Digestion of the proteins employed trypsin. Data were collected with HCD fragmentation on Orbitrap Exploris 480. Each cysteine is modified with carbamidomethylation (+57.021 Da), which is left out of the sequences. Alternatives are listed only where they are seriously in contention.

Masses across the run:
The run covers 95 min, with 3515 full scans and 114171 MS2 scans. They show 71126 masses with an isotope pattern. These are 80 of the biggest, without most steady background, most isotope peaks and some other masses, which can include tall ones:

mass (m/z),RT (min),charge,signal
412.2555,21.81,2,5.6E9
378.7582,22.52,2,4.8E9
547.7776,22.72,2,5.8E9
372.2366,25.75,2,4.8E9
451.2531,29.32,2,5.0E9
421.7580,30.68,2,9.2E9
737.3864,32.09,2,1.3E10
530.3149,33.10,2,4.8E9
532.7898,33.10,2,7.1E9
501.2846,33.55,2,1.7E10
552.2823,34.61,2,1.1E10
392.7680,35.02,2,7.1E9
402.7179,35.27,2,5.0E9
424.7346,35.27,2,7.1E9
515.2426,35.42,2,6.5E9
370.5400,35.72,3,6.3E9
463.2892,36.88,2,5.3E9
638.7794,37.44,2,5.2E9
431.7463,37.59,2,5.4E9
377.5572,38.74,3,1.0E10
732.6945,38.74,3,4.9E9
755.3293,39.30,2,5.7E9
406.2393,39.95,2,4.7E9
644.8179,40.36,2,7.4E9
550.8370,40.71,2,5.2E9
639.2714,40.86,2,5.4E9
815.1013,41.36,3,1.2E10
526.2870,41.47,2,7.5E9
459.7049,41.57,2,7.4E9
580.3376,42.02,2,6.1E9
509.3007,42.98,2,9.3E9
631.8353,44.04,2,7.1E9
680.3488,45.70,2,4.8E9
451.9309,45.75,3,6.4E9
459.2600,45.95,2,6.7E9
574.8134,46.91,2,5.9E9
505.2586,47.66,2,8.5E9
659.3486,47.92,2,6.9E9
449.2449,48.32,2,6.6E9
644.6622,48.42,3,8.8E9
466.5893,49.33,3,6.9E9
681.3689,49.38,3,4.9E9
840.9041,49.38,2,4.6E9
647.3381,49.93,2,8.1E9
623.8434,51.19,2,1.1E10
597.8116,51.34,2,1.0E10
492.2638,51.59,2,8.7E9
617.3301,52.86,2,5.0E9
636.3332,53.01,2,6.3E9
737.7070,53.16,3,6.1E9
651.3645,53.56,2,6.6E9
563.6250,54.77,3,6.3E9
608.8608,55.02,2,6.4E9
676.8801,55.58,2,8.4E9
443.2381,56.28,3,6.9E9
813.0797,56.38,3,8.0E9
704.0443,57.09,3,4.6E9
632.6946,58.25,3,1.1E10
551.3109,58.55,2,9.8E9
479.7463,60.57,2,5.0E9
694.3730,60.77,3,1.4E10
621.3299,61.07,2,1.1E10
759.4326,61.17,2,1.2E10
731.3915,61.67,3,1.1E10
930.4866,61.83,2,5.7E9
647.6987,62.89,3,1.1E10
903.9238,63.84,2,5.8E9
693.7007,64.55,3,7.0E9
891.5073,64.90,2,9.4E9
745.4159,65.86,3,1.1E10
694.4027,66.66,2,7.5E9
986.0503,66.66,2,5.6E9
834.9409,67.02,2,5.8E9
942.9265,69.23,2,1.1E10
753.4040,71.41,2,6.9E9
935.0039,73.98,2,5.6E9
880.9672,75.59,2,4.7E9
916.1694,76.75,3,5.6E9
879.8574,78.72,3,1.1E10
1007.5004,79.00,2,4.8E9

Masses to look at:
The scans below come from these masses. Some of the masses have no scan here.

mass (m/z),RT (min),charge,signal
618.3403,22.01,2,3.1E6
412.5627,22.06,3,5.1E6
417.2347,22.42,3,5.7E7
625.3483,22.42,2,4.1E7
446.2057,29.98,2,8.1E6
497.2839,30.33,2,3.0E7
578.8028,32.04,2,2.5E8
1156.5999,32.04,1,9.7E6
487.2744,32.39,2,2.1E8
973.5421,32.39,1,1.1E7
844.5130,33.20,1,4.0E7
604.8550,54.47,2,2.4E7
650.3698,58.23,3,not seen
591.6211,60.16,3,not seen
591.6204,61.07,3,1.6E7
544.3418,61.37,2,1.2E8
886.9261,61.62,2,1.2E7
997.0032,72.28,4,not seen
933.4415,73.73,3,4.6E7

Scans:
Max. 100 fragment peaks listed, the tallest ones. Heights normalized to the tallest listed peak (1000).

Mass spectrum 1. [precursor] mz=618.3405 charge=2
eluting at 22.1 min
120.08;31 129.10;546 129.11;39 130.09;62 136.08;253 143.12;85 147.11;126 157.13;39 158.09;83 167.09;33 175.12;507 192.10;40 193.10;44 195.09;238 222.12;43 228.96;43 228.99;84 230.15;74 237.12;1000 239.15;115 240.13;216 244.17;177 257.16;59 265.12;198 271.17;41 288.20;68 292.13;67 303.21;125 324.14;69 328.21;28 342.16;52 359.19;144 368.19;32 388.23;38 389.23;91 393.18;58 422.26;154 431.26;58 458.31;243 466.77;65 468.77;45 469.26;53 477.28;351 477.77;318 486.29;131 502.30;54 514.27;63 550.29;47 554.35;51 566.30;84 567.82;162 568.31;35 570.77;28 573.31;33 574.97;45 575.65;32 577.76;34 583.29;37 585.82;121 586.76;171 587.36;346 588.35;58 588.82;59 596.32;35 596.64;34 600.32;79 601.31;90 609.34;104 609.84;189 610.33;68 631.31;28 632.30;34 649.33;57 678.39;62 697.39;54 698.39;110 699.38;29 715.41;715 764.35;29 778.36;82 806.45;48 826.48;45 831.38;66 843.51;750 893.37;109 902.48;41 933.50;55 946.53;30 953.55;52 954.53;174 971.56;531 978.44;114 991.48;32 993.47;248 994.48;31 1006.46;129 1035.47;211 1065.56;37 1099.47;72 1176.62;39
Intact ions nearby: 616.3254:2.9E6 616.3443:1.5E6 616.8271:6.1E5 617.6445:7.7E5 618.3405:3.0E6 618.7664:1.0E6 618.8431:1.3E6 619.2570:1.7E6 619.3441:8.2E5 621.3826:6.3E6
Peptide: TYQKQEGLLR 99%
Matched peaks: a2+ at 237.12, y7+ at 843.51, y6+ at 715.41, y8+ at 971.56, y1+ at 175.12, y8-H2O++ at 477.28, y5+ at 587.36, y8-NH3++ at 477.77, immonium Y at 136.08, y4+ at 458.31, b2+ at 265.12, y8-NH3+ at 954.53, y9++ at 567.82, y7++ at 422.26, y8++ at 486.29, y6-NH3+ at 698.39, parent-H2O++ at 609.34, y1-NH3+ at 158.09, y2+ at 288.20, internal YQ at 292.13, internal QK at 257.16, b3+ at 393.18, b5+ at 649.33, y6-H2O+ at 697.39, y8-H2O+ at 953.55, y7-NH3+ at 826.48, y2-NH3+ at 271.17, immonium R at 129.11, b5-NH3+ at 632.30, b5-H2O+ at 631.31

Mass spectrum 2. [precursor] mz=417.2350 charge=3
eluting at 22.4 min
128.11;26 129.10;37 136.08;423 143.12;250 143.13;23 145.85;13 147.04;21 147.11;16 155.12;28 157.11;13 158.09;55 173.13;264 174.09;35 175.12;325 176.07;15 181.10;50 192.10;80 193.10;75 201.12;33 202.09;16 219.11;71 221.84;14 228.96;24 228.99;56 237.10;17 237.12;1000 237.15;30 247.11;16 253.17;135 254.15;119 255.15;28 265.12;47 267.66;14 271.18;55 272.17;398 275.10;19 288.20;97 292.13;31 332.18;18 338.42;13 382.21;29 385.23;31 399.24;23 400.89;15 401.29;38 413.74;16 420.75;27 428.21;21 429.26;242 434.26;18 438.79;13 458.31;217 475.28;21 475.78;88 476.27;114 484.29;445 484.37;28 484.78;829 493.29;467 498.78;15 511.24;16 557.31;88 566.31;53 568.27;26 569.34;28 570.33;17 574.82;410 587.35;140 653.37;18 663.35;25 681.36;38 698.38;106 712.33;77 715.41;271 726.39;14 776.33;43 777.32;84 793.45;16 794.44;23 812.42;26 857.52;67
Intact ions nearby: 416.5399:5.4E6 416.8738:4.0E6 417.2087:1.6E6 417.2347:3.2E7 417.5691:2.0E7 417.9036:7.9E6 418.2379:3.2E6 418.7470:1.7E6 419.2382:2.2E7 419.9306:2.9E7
Relative to scan 1, this peptide measures about 14.02 Da heavier. Recurring here: that scan's b2+, y1+, y2+, y4+, y5+ and y6+. Moved by the same mass, divided by the ion's charge: that scan's b5+ to 663.35, y7+ to 857.52, y7++ to 429.26, y8++ to 493.29, y9++ to 574.82.
Peptide: TYQK(me)QEGLLR 90%
Matched peaks: a2+ at 237.12, y8-NH3++ at 484.78, y8++ at 493.29, y8-H2O++ at 484.29, immonium Y at 136.08, y9++ at 574.82, y1+ at 175.12, y6+ at 715.41, y7++ at 429.26, y4+ at 458.31, y5+ at 587.35, y6-NH3+ at 698.38, y2+ at 288.20, y7+ at 857.52, y2-NH3+ at 271.18, y1-NH3+ at 158.09, y9-NH3++ at 566.31, b2+ at 265.12, y3+ at 401.29, internal YQ at 292.13, y5-H2O+ at 569.34, y7-NH3++ at 420.75, b5+ at 663.35, internal QEGL at 428.21, b5++ at 332.18, y5-NH3+ at 570.33, b2-H2O+ at 247.11, y1-H2O+ at 157.11

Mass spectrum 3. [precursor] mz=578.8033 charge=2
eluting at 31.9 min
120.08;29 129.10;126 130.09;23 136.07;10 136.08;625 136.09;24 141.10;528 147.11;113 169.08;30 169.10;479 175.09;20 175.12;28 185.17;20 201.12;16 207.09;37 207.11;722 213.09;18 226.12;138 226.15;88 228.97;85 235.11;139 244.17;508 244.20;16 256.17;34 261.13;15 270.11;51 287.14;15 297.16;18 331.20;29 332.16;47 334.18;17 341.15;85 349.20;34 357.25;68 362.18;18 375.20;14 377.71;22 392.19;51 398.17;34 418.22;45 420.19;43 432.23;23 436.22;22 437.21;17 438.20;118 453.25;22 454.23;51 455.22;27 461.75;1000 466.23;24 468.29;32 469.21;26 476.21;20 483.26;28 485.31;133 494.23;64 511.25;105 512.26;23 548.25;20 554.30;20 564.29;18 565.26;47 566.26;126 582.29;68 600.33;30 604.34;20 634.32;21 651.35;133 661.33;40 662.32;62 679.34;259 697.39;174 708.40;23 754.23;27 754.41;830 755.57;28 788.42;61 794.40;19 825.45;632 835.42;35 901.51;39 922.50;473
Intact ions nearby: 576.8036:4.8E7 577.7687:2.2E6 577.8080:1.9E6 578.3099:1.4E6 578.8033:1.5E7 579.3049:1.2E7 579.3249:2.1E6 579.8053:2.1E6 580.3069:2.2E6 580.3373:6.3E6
Peptide: AYPAGPDQLPK 99%
Matched peaks: y9++ at 461.75, y7+ at 754.41, a2+ at 207.11, y8+ at 825.45, immonium Y at 136.08, internal PA-CO at 141.10, y2+ at 244.17, internal PA at 169.10, y9+ at 922.50, y6+ at 697.39, b2+ at 235.11, internal PAG at 226.12, y4+ at 485.31, y1-H2O+ at 129.10, internal PAGPDQ at 566.26, internal PAGPD at 438.20, y1+ at 147.11, y2-H2O+ at 226.15, internal PDQ at 341.15, y3+ at 357.25, internal GPD at 270.11, internal PDQL at 454.23, b3+ at 332.16, y6++ at 349.20, internal GPDQ at 398.17, y4-NH3+ at 468.29, y5+ at 600.33, y1-NH3+ at 130.09, y7++ at 377.71, internal PD at 213.09, internal YP at 261.13

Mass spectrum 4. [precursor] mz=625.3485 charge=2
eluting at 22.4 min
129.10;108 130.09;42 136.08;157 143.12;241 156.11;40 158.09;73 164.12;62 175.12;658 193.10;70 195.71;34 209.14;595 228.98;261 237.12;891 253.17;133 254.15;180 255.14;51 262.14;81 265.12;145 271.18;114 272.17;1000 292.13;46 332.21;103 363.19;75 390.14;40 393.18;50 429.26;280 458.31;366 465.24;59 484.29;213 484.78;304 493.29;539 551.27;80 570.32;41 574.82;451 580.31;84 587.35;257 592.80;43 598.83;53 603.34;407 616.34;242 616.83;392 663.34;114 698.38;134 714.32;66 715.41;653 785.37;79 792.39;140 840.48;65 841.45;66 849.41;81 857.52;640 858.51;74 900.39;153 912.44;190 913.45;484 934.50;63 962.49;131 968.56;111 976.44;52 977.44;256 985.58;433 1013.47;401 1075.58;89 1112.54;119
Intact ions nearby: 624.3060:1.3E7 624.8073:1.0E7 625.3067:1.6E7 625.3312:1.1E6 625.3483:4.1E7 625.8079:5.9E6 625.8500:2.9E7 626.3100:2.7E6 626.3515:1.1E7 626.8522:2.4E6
Same neutral mass as scan 2, in a different charge state and at about the same time. Shared peaks include scan 2's y1+, y4+, y5+, y6+, y7+, y7++, y8++ and y9++.
Peptide: TYQK(me)QEGLLR 90%
Matched peaks: a2+ at 237.12, y1+ at 175.12, y6+ at 715.41, y7+ at 857.52, y8++ at 493.29, y9++ at 574.82, y8+ at 985.58, parent-NH3++ at 616.83, y4+ at 458.31, y8-NH3++ at 484.78, y7++ at 429.26, y5+ at 587.35, parent-H2O++ at 616.34, y8-H2O++ at 484.29, immonium Y at 136.08, b2+ at 265.12, b6+ at 792.39, y6-NH3+ at 698.38, b8+ at 962.49, y2-NH3+ at 271.18, b5+ at 663.34, y8-NH3+ at 968.56, b9+ at 1075.58, b7+ at 849.41, y1-NH3+ at 158.09, a8+ at 934.50, b3+ at 393.18, internal YQ at 292.13, y5-NH3+ at 570.32

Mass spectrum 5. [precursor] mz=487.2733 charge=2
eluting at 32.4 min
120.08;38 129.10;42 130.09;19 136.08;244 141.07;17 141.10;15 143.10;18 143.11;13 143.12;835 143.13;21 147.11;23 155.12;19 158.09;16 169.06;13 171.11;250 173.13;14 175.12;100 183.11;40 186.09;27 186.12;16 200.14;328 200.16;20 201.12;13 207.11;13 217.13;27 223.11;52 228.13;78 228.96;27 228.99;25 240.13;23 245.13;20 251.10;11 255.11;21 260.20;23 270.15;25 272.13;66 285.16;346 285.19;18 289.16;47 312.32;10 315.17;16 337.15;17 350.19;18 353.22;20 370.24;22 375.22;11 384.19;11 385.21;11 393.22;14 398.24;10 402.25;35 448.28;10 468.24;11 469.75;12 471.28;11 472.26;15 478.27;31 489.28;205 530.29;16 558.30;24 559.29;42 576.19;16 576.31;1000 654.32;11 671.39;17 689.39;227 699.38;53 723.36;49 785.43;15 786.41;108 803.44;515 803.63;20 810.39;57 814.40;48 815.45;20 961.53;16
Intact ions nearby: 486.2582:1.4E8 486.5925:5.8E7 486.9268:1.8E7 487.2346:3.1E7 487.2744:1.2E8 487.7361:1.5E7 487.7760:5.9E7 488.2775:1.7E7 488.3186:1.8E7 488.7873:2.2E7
Peptide: GINISSINR 99%
Matched peaks: y5+ at 576.31, a2+ at 143.12, y7+ at 803.44, b3+ at 285.16, internal IN-CO at 200.14, b2+ at 171.11, y6+ at 689.39, y4+ at 489.28, y7-NH3+ at 786.41, y1+ at 175.12, internal IN at 228.13, y2-NH3+ at 272.13, y2+ at 289.16, y5-NH3+ at 559.29, internal IS-H2O at 183.11, y3+ at 402.25, parent-H2O++ at 478.27, y5-H2O+ at 558.30, a4+ at 370.24, y1-NH3+ at 158.09, internal NIS at 315.17, y7-H2O+ at 785.43, y7-H2O++ at 393.22, internal IS-CO at 173.13, internal IS at 201.12, b5-NH3+ at 468.24, b4+ at 398.24

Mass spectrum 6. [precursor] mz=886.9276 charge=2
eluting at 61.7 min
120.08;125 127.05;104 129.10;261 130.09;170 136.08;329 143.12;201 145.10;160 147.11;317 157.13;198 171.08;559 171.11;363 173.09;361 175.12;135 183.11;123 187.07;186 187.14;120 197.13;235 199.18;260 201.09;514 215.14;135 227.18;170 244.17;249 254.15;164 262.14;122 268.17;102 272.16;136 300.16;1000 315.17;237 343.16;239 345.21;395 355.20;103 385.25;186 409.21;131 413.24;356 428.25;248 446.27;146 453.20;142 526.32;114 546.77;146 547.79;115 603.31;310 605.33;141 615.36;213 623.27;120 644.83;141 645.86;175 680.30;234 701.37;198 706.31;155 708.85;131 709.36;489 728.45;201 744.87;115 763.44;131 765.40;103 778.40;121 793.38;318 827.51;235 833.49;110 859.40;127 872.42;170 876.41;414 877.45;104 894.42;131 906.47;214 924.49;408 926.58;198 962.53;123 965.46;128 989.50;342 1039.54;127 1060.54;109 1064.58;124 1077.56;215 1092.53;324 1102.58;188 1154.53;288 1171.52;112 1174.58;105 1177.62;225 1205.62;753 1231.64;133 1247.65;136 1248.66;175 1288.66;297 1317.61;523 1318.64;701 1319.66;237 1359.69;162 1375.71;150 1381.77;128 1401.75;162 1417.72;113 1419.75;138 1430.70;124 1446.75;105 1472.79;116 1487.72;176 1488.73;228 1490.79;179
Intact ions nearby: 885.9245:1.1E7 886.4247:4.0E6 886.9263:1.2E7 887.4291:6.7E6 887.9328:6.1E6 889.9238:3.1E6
Peptide: DGLGLYDDYRPVFDK 99%
Matched peaks: y10+ at 1317.61, y7+ at 924.49, immonium Y at 136.08, y1+ at 147.11, y9+ at 1154.53, y1-H2O+ at 129.10, b4+ at 343.16, a4+ at 315.17, y12+ iso1 at 1488.73, y7-H2O+ at 906.47, y12+ at 1487.72, y1-NH3+ at 130.09, y5+ at 605.33, y3+ at 409.21, y8+ at 1039.54, immonium F at 120.08, y11+ at 1430.70, y2+ at 262.14

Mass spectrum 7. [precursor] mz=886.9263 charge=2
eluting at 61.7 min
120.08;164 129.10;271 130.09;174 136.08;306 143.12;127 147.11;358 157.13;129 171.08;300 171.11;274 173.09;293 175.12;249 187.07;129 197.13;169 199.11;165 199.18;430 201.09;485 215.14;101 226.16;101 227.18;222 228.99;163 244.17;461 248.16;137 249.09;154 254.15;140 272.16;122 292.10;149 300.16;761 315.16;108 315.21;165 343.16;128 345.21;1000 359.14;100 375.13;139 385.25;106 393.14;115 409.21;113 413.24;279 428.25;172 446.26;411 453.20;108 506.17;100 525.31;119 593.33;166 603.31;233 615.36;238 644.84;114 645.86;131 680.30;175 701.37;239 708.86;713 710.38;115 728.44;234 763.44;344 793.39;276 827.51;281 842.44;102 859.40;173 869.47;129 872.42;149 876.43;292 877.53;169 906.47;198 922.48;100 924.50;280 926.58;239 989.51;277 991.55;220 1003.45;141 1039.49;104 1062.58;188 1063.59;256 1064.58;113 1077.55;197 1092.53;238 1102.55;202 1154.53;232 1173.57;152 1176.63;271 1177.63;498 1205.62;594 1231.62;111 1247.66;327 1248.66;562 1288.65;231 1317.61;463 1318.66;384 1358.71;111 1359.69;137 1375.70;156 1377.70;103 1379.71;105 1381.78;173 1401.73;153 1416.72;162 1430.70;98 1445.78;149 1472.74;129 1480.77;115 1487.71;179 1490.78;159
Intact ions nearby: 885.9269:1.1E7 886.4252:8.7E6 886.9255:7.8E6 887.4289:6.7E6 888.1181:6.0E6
The same precursor as scan 6 and at about the same time. Shared peaks include scan 6's b4+, y1+, y3+, y7+, y10+, y11+ and y12+.
Peptide: DGLGLYDDYRPVFDK 90%
Matched peaks: y10+ at 1317.61, y1+ at 147.11, immonium Y at 136.08, y7+ at 924.50, y1-H2O+ at 129.10, y12+ at 1487.71, y1-NH3+ at 130.09, immonium F at 120.08, b4+ at 343.16, y3+ at 409.21, y11+ at 1430.70

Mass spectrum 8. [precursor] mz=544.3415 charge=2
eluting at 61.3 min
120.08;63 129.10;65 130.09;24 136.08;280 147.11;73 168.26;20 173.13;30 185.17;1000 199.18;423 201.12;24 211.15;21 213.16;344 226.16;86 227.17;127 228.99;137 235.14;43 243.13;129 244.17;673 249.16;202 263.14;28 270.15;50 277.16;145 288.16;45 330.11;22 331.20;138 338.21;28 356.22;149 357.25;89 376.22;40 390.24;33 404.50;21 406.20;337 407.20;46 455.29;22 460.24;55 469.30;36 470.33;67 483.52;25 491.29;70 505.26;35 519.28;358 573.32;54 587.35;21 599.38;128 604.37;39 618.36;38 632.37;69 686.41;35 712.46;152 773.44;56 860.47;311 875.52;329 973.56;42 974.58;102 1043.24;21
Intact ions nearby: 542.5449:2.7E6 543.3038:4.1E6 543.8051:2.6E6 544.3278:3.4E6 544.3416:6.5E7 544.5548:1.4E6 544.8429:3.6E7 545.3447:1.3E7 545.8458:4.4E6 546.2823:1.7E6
Peptide: IVYIELLPK 99%
Matched peaks: a2+ at 185.17, y2+ at 244.17, internal LL-CO at 199.18, internal YIEL at 519.28, b2+ at 213.16, internal YIE at 406.20, y7+ at 875.52, immonium Y at 136.08, internal YI-CO at 249.16, y6+ at 712.46, internal IEL at 356.22, internal YI at 277.16, internal IE at 243.13, y5+ at 599.38, internal LL at 227.17, y3+ at 357.25, y2-H2O+ at 226.16, y1+ at 147.11, y4+ at 470.33, y1-H2O+ at 129.10, internal VY-CO at 235.14, b3+ at 376.22, b5+ at 618.36, internal IELL at 469.30, internal VYIE at 505.26, internal VY at 263.14, internal IEL-H2O at 338.21, y1-NH3+ at 130.09, internal LP at 211.15

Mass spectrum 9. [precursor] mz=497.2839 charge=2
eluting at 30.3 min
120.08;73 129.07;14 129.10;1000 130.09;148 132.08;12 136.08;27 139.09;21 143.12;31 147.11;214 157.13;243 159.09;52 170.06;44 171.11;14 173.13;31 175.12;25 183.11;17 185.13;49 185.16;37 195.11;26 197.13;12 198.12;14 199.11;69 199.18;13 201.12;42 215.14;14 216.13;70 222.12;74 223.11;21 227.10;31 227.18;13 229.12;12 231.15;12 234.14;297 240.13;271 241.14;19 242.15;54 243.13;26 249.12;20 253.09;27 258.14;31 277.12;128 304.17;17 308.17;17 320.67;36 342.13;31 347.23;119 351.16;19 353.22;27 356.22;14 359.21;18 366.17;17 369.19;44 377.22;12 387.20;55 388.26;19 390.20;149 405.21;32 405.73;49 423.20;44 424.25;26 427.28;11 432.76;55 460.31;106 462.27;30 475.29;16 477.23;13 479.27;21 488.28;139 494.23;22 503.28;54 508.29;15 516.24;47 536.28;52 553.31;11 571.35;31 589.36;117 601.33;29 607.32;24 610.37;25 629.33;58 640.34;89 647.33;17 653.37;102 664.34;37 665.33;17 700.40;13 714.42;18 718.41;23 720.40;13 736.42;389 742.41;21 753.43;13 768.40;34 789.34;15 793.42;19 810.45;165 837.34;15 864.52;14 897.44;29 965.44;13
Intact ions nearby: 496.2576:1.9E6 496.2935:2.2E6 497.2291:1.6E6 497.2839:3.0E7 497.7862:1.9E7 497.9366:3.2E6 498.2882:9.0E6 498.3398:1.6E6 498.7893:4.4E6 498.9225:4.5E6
Peptide: unidentified

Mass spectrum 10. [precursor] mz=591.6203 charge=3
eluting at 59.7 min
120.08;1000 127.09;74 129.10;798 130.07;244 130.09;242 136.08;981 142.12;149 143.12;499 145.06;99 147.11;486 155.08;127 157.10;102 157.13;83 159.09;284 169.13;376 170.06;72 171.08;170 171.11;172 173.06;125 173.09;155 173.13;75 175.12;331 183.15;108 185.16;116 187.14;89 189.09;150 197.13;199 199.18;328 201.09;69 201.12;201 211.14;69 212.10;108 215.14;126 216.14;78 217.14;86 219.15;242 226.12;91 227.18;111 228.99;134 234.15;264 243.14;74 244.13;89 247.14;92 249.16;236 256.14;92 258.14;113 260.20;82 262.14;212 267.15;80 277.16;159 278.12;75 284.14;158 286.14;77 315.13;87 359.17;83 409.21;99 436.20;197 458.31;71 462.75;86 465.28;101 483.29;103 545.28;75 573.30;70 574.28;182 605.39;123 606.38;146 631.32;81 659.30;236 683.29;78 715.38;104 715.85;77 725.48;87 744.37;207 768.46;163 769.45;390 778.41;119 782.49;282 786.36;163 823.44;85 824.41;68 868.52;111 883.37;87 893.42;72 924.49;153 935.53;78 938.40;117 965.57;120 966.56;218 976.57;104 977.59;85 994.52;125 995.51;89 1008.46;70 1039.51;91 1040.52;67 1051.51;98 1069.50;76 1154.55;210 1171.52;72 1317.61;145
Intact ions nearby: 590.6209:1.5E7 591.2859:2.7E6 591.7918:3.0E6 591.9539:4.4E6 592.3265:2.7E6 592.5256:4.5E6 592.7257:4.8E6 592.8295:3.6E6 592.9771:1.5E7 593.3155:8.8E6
The same neutral mass as scan 7, in a different charge state, but 2 min earlier. The peaks in common include scan 7's y1+, y3+, y7+ and y10+.
Peptide: DGLGLYDDYRPVFDK 99%
Matched peaks: immonium F at 120.08, immonium Y at 136.08, y1-H2O+ at 129.10, y1+ at 147.11, y1-NH3+ at 130.09, y10++ at 659.30, y2+ at 262.14, y9+ at 1154.55, y12++ at 744.37, y7+ at 924.49, y10+ at 1317.61, b2+ at 173.06, a3+ at 258.14, y3+ at 409.21, a2+ at 145.06, y2-H2O+ at 244.13, y7++ at 462.75, y11++ at 715.85, b3+ at 286.14

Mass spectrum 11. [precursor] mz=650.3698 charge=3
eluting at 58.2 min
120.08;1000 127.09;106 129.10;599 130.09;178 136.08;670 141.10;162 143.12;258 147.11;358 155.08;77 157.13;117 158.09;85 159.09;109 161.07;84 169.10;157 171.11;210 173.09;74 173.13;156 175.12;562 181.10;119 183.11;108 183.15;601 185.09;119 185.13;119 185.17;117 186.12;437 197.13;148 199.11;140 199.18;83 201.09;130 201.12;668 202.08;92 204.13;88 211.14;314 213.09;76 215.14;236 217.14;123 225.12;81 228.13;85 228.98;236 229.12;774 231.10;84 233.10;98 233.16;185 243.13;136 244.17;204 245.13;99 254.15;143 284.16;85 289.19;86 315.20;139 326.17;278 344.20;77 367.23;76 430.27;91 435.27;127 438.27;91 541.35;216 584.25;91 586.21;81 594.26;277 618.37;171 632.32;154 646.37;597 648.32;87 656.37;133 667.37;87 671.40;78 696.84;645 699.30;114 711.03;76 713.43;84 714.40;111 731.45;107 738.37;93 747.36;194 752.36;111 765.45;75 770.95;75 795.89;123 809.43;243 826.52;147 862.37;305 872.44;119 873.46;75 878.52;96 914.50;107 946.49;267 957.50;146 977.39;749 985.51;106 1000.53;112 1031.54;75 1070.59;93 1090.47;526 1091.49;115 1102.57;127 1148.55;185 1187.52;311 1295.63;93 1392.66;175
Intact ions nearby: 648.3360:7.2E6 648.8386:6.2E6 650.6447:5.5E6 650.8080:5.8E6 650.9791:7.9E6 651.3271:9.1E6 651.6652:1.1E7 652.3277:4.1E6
Peptide: KHAPAIIFIDEVDAIAPK isolated at M+1 70%
Matched peaks: immonium F at 120.08, y1-H2O+ at 129.10, y1+ at 147.11, y2+ at 244.17, y1-NH3+ at 130.09, b6+ at 618.37, y9+ at 957.50, y3+ at 315.20, b7+ at 731.45, b8+ at 878.52, y10+ at 1070.59, y7+ at 713.43

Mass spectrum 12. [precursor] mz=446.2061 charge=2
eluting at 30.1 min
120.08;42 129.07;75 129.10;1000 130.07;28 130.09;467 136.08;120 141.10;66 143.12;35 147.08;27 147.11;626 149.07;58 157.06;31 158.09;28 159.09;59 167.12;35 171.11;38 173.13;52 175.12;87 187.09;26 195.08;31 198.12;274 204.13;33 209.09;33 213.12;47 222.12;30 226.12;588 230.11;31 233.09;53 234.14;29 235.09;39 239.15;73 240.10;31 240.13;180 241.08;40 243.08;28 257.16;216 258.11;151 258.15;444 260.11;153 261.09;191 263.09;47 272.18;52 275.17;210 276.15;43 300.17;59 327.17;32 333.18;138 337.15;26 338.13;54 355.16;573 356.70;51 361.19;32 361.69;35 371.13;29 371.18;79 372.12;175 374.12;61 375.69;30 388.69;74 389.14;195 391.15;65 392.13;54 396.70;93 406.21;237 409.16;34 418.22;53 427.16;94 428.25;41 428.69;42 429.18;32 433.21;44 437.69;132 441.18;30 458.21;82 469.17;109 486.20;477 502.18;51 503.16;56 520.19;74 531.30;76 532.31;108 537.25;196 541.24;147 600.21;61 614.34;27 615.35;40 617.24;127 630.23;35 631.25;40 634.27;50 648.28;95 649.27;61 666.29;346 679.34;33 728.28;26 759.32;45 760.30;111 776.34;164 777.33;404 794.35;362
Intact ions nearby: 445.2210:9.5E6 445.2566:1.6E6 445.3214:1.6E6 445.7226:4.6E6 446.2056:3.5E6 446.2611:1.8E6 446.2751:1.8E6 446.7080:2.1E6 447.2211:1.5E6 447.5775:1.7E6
Peptide: PQEMMQK 99%
Matched peaks: y1-H2O+ at 129.10, y1+ at 147.11, b2+ at 226.12, b3+ at 355.16, b4+ at 486.20, y1-NH3+ at 130.09, y2-NH3+ at 258.15, y6-NH3+ at 777.33, y6+ at 794.35, y5+ at 666.29, a2+ at 198.12, y3+ at 406.21, y2-H2O+ at 257.16, y2+ at 275.17, y4+ at 537.25, internal EM at 261.09, y6-H2O+ at 776.34, internal MQ at 260.11, internal QE at 258.11, parent-NH3++ at 437.69, b5+ at 617.24, b4-NH3+ at 469.17, y5-H2O+ at 648.28, a4+ at 458.21, internal QEMM at 520.19, internal MMQ at 391.15, y5-NH3+ at 649.27, b5-NH3+ at 600.21, internal EMM-H2O at 374.12, internal EMM at 392.13, b3-NH3+ at 338.13, internal EM-CO at 233.09, internal MM at 263.09, internal MM-CO at 235.09, b2-NH3+ at 209.09, a3+ at 327.17, internal QE-CO at 230.11, internal QE-H2O at 240.10, internal EM-H2O at 243.08, b6-NH3+ at 728.28, b3-H2O+ at 337.15

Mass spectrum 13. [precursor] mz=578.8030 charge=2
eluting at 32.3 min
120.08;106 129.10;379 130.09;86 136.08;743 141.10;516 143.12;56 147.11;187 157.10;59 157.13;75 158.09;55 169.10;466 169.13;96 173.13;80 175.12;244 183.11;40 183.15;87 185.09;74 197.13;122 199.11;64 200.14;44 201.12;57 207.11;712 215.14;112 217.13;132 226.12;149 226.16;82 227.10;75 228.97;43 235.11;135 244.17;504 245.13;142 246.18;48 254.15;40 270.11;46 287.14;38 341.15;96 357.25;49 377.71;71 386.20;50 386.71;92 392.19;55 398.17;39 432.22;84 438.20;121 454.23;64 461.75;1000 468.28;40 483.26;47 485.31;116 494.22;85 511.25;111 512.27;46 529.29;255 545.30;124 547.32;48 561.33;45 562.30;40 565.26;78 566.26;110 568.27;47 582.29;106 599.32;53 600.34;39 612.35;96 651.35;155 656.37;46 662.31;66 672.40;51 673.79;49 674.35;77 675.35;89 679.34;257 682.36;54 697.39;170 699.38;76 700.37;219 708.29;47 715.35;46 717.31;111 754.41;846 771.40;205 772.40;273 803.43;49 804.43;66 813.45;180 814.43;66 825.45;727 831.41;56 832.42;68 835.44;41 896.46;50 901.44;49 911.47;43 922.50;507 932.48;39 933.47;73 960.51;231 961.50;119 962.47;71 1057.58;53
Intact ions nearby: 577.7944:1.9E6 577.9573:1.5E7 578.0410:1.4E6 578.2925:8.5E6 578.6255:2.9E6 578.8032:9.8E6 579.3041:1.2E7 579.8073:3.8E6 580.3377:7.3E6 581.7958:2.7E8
The same precursor as scan 3 and at about the same time. Recurring here: scan 3's y4+, y5+, y6+, y7+, y7++, y8+, y9+ and y9++.
Peptide: AYPAGPDQLPK 99%
Matched peaks: y9++ at 461.75, y7+ at 754.41, immonium Y at 136.08, y8+ at 825.45, a2+ at 207.11, internal PA-CO at 141.10, y9+ at 922.50, y2+ at 244.17, internal PA at 169.10, y1-H2O+ at 129.10, y1+ at 147.11, y6+ at 697.39, internal PAG at 226.12, b2+ at 235.11, internal PAGPD at 438.20, y4+ at 485.31, internal PAGPDQ at 566.26, internal PDQ at 341.15, y1-NH3+ at 130.09, y2-H2O+ at 226.16, y7++ at 377.71, internal PDQL at 454.23, y3+ at 357.25, internal GPD at 270.11, y4-NH3+ at 468.28, y5+ at 600.34
Likely interfering peptide: LDRVQSMEPEIQER, charge 3, m/z 577.29; its peaks: y1+ at 175.12, y3+ at 432.22, y4+ at 545.30, b5+ at 612.35, y6+ at 771.40

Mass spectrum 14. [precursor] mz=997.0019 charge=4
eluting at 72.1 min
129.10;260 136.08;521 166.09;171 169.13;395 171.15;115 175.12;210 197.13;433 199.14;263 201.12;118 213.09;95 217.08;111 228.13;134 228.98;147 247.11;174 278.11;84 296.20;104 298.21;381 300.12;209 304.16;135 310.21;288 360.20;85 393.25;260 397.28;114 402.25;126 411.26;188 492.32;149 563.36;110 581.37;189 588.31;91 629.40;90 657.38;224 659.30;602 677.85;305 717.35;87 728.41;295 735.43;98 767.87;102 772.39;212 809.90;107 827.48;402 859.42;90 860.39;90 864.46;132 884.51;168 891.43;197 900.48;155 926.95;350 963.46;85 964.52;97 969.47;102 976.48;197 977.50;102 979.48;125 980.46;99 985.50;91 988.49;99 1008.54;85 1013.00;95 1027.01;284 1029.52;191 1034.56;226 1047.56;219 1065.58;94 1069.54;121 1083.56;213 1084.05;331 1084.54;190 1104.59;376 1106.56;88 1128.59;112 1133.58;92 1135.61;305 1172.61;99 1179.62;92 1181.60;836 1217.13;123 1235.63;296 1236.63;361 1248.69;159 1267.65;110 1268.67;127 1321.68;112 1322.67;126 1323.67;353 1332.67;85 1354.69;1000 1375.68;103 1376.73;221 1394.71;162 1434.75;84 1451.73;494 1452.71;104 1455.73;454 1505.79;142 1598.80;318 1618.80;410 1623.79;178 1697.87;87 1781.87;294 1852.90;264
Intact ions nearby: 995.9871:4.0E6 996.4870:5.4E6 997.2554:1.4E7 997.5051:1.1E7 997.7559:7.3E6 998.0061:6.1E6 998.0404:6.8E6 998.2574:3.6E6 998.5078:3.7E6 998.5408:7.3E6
Peptide: no reliable match

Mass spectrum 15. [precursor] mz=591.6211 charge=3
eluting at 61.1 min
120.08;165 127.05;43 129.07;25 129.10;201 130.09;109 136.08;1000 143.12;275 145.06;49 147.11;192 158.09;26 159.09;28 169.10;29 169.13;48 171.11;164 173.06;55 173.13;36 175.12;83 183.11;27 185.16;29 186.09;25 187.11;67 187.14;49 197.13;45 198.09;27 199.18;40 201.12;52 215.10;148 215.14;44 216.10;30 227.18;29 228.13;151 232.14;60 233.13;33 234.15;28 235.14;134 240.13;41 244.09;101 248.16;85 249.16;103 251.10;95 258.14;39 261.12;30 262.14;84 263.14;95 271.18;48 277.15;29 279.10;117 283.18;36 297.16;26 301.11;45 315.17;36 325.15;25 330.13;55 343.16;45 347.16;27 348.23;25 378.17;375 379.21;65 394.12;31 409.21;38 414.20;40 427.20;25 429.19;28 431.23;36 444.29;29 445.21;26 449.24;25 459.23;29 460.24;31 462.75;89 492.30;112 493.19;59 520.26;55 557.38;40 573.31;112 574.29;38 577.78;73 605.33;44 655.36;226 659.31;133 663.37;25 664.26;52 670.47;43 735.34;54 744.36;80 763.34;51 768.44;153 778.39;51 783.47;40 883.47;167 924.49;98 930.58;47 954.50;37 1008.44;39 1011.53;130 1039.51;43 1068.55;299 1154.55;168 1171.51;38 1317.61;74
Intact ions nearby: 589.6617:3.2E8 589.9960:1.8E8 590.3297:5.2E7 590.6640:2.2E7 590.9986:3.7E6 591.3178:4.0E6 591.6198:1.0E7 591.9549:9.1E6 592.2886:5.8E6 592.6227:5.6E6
The same neutral mass as scan 6, at another charge. The peaks in common include that scan's b4+, y1+, y2+, y3+, y5+, y7+, y9+ and y10+.
Peptide: DGLGLYDDYRPVFDK 99%
Matched peaks: immonium Y at 136.08, y1-H2O+ at 129.10, y1+ at 147.11, y9+ at 1154.55, immonium F at 120.08, y10++ at 659.31, y1-NH3+ at 130.09, y7+ at 924.49, y7++ at 462.75, y2+ at 262.14, y12++ at 744.36, y10+ at 1317.61, y9++ at 577.78, y8++ at 520.26, b2+ at 173.06, a2+ at 145.06, b4+ at 343.16, y5+ at 605.33, y8+ at 1039.51, a3+ at 258.14, y3+ at 409.21, a4+ at 315.17, internal YDD at 394.12, b4-H2O+ at 325.15
Likely interfering peptide: LGGADLYLFGR, charge 2, m/z 591.32; its peaks: b2+ at 171.11, y1+ at 175.12, b3+ at 228.13, y2+ at 232.14, b5+ at 414.20, y4+ at 492.30, y5+ at 655.36, y6+ at 768.44, y7+ at 883.47, y8+ at 954.50, y9+ at 1011.53, y10+ at 1068.55

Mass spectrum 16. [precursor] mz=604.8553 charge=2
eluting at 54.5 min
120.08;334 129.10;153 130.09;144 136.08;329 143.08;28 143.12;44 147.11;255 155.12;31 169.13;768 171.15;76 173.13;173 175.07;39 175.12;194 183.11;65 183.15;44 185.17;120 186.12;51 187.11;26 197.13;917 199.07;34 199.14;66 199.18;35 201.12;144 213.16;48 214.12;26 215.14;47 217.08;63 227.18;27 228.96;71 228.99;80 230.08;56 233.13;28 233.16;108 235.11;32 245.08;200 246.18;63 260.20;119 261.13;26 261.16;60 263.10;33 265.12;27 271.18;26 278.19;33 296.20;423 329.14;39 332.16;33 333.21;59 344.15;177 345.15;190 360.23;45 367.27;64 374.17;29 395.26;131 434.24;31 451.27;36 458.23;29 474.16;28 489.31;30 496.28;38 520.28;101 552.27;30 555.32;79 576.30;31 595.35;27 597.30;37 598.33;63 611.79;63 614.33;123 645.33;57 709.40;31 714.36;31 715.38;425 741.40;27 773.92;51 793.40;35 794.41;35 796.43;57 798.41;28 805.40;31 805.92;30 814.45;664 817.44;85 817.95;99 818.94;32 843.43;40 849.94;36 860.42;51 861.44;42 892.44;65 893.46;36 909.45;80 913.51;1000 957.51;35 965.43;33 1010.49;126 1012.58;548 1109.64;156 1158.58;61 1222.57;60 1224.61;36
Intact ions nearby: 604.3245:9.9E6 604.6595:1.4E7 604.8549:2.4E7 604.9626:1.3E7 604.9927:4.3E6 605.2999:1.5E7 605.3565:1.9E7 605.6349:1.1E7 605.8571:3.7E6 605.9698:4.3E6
Peptide: VPVVVTYYIR 99%
Matched peaks: y7+ at 913.51, b2+ at 197.13, a2+ at 169.13, y6+ at 814.45, y8+ at 1012.58, y5+ at 715.38, b3+ at 296.20, immonium Y at 136.08, y1+ at 175.12, internal VT-CO at 173.13, y9+ at 1109.64, internal VT at 201.12, b4+ at 395.26, y4+ at 614.33, y9++ at 555.32, internal VV-CO at 171.15, internal VV at 199.14, internal VT-H2O at 183.11, a4+ at 367.27, y4-NH3+ at 597.30, b3-H2O+ at 278.19, y3-NH3+ at 434.24, internal TY at 265.12, y2-NH3+ at 271.18

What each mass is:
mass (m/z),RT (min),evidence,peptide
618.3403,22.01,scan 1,TYQKQEGLLR
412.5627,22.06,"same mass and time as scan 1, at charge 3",TYQKQEGLLR
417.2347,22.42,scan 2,TYQK(me)QEGLLR
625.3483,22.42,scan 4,TYQK(me)QEGLLR
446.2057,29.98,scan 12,PQEMMQK
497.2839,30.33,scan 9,unlabelled
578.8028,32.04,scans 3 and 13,AYPAGPDQLPK
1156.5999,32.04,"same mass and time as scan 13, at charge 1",AYPAGPDQLPK
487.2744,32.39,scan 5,GINISSINR
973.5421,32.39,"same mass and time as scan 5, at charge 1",GINISSINR
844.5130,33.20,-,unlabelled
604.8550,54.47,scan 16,VPVVVTYYIR
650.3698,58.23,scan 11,KHAPAIIFIDEVDAIAPK isolated at M+1 (uncertain)
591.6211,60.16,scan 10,DGLGLYDDYRPVFDK
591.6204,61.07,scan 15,DGLGLYDDYRPVFDK
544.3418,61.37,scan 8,IVYIELLPK
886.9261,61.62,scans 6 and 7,DGLGLYDDYRPVFDK
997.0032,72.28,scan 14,unlabelled
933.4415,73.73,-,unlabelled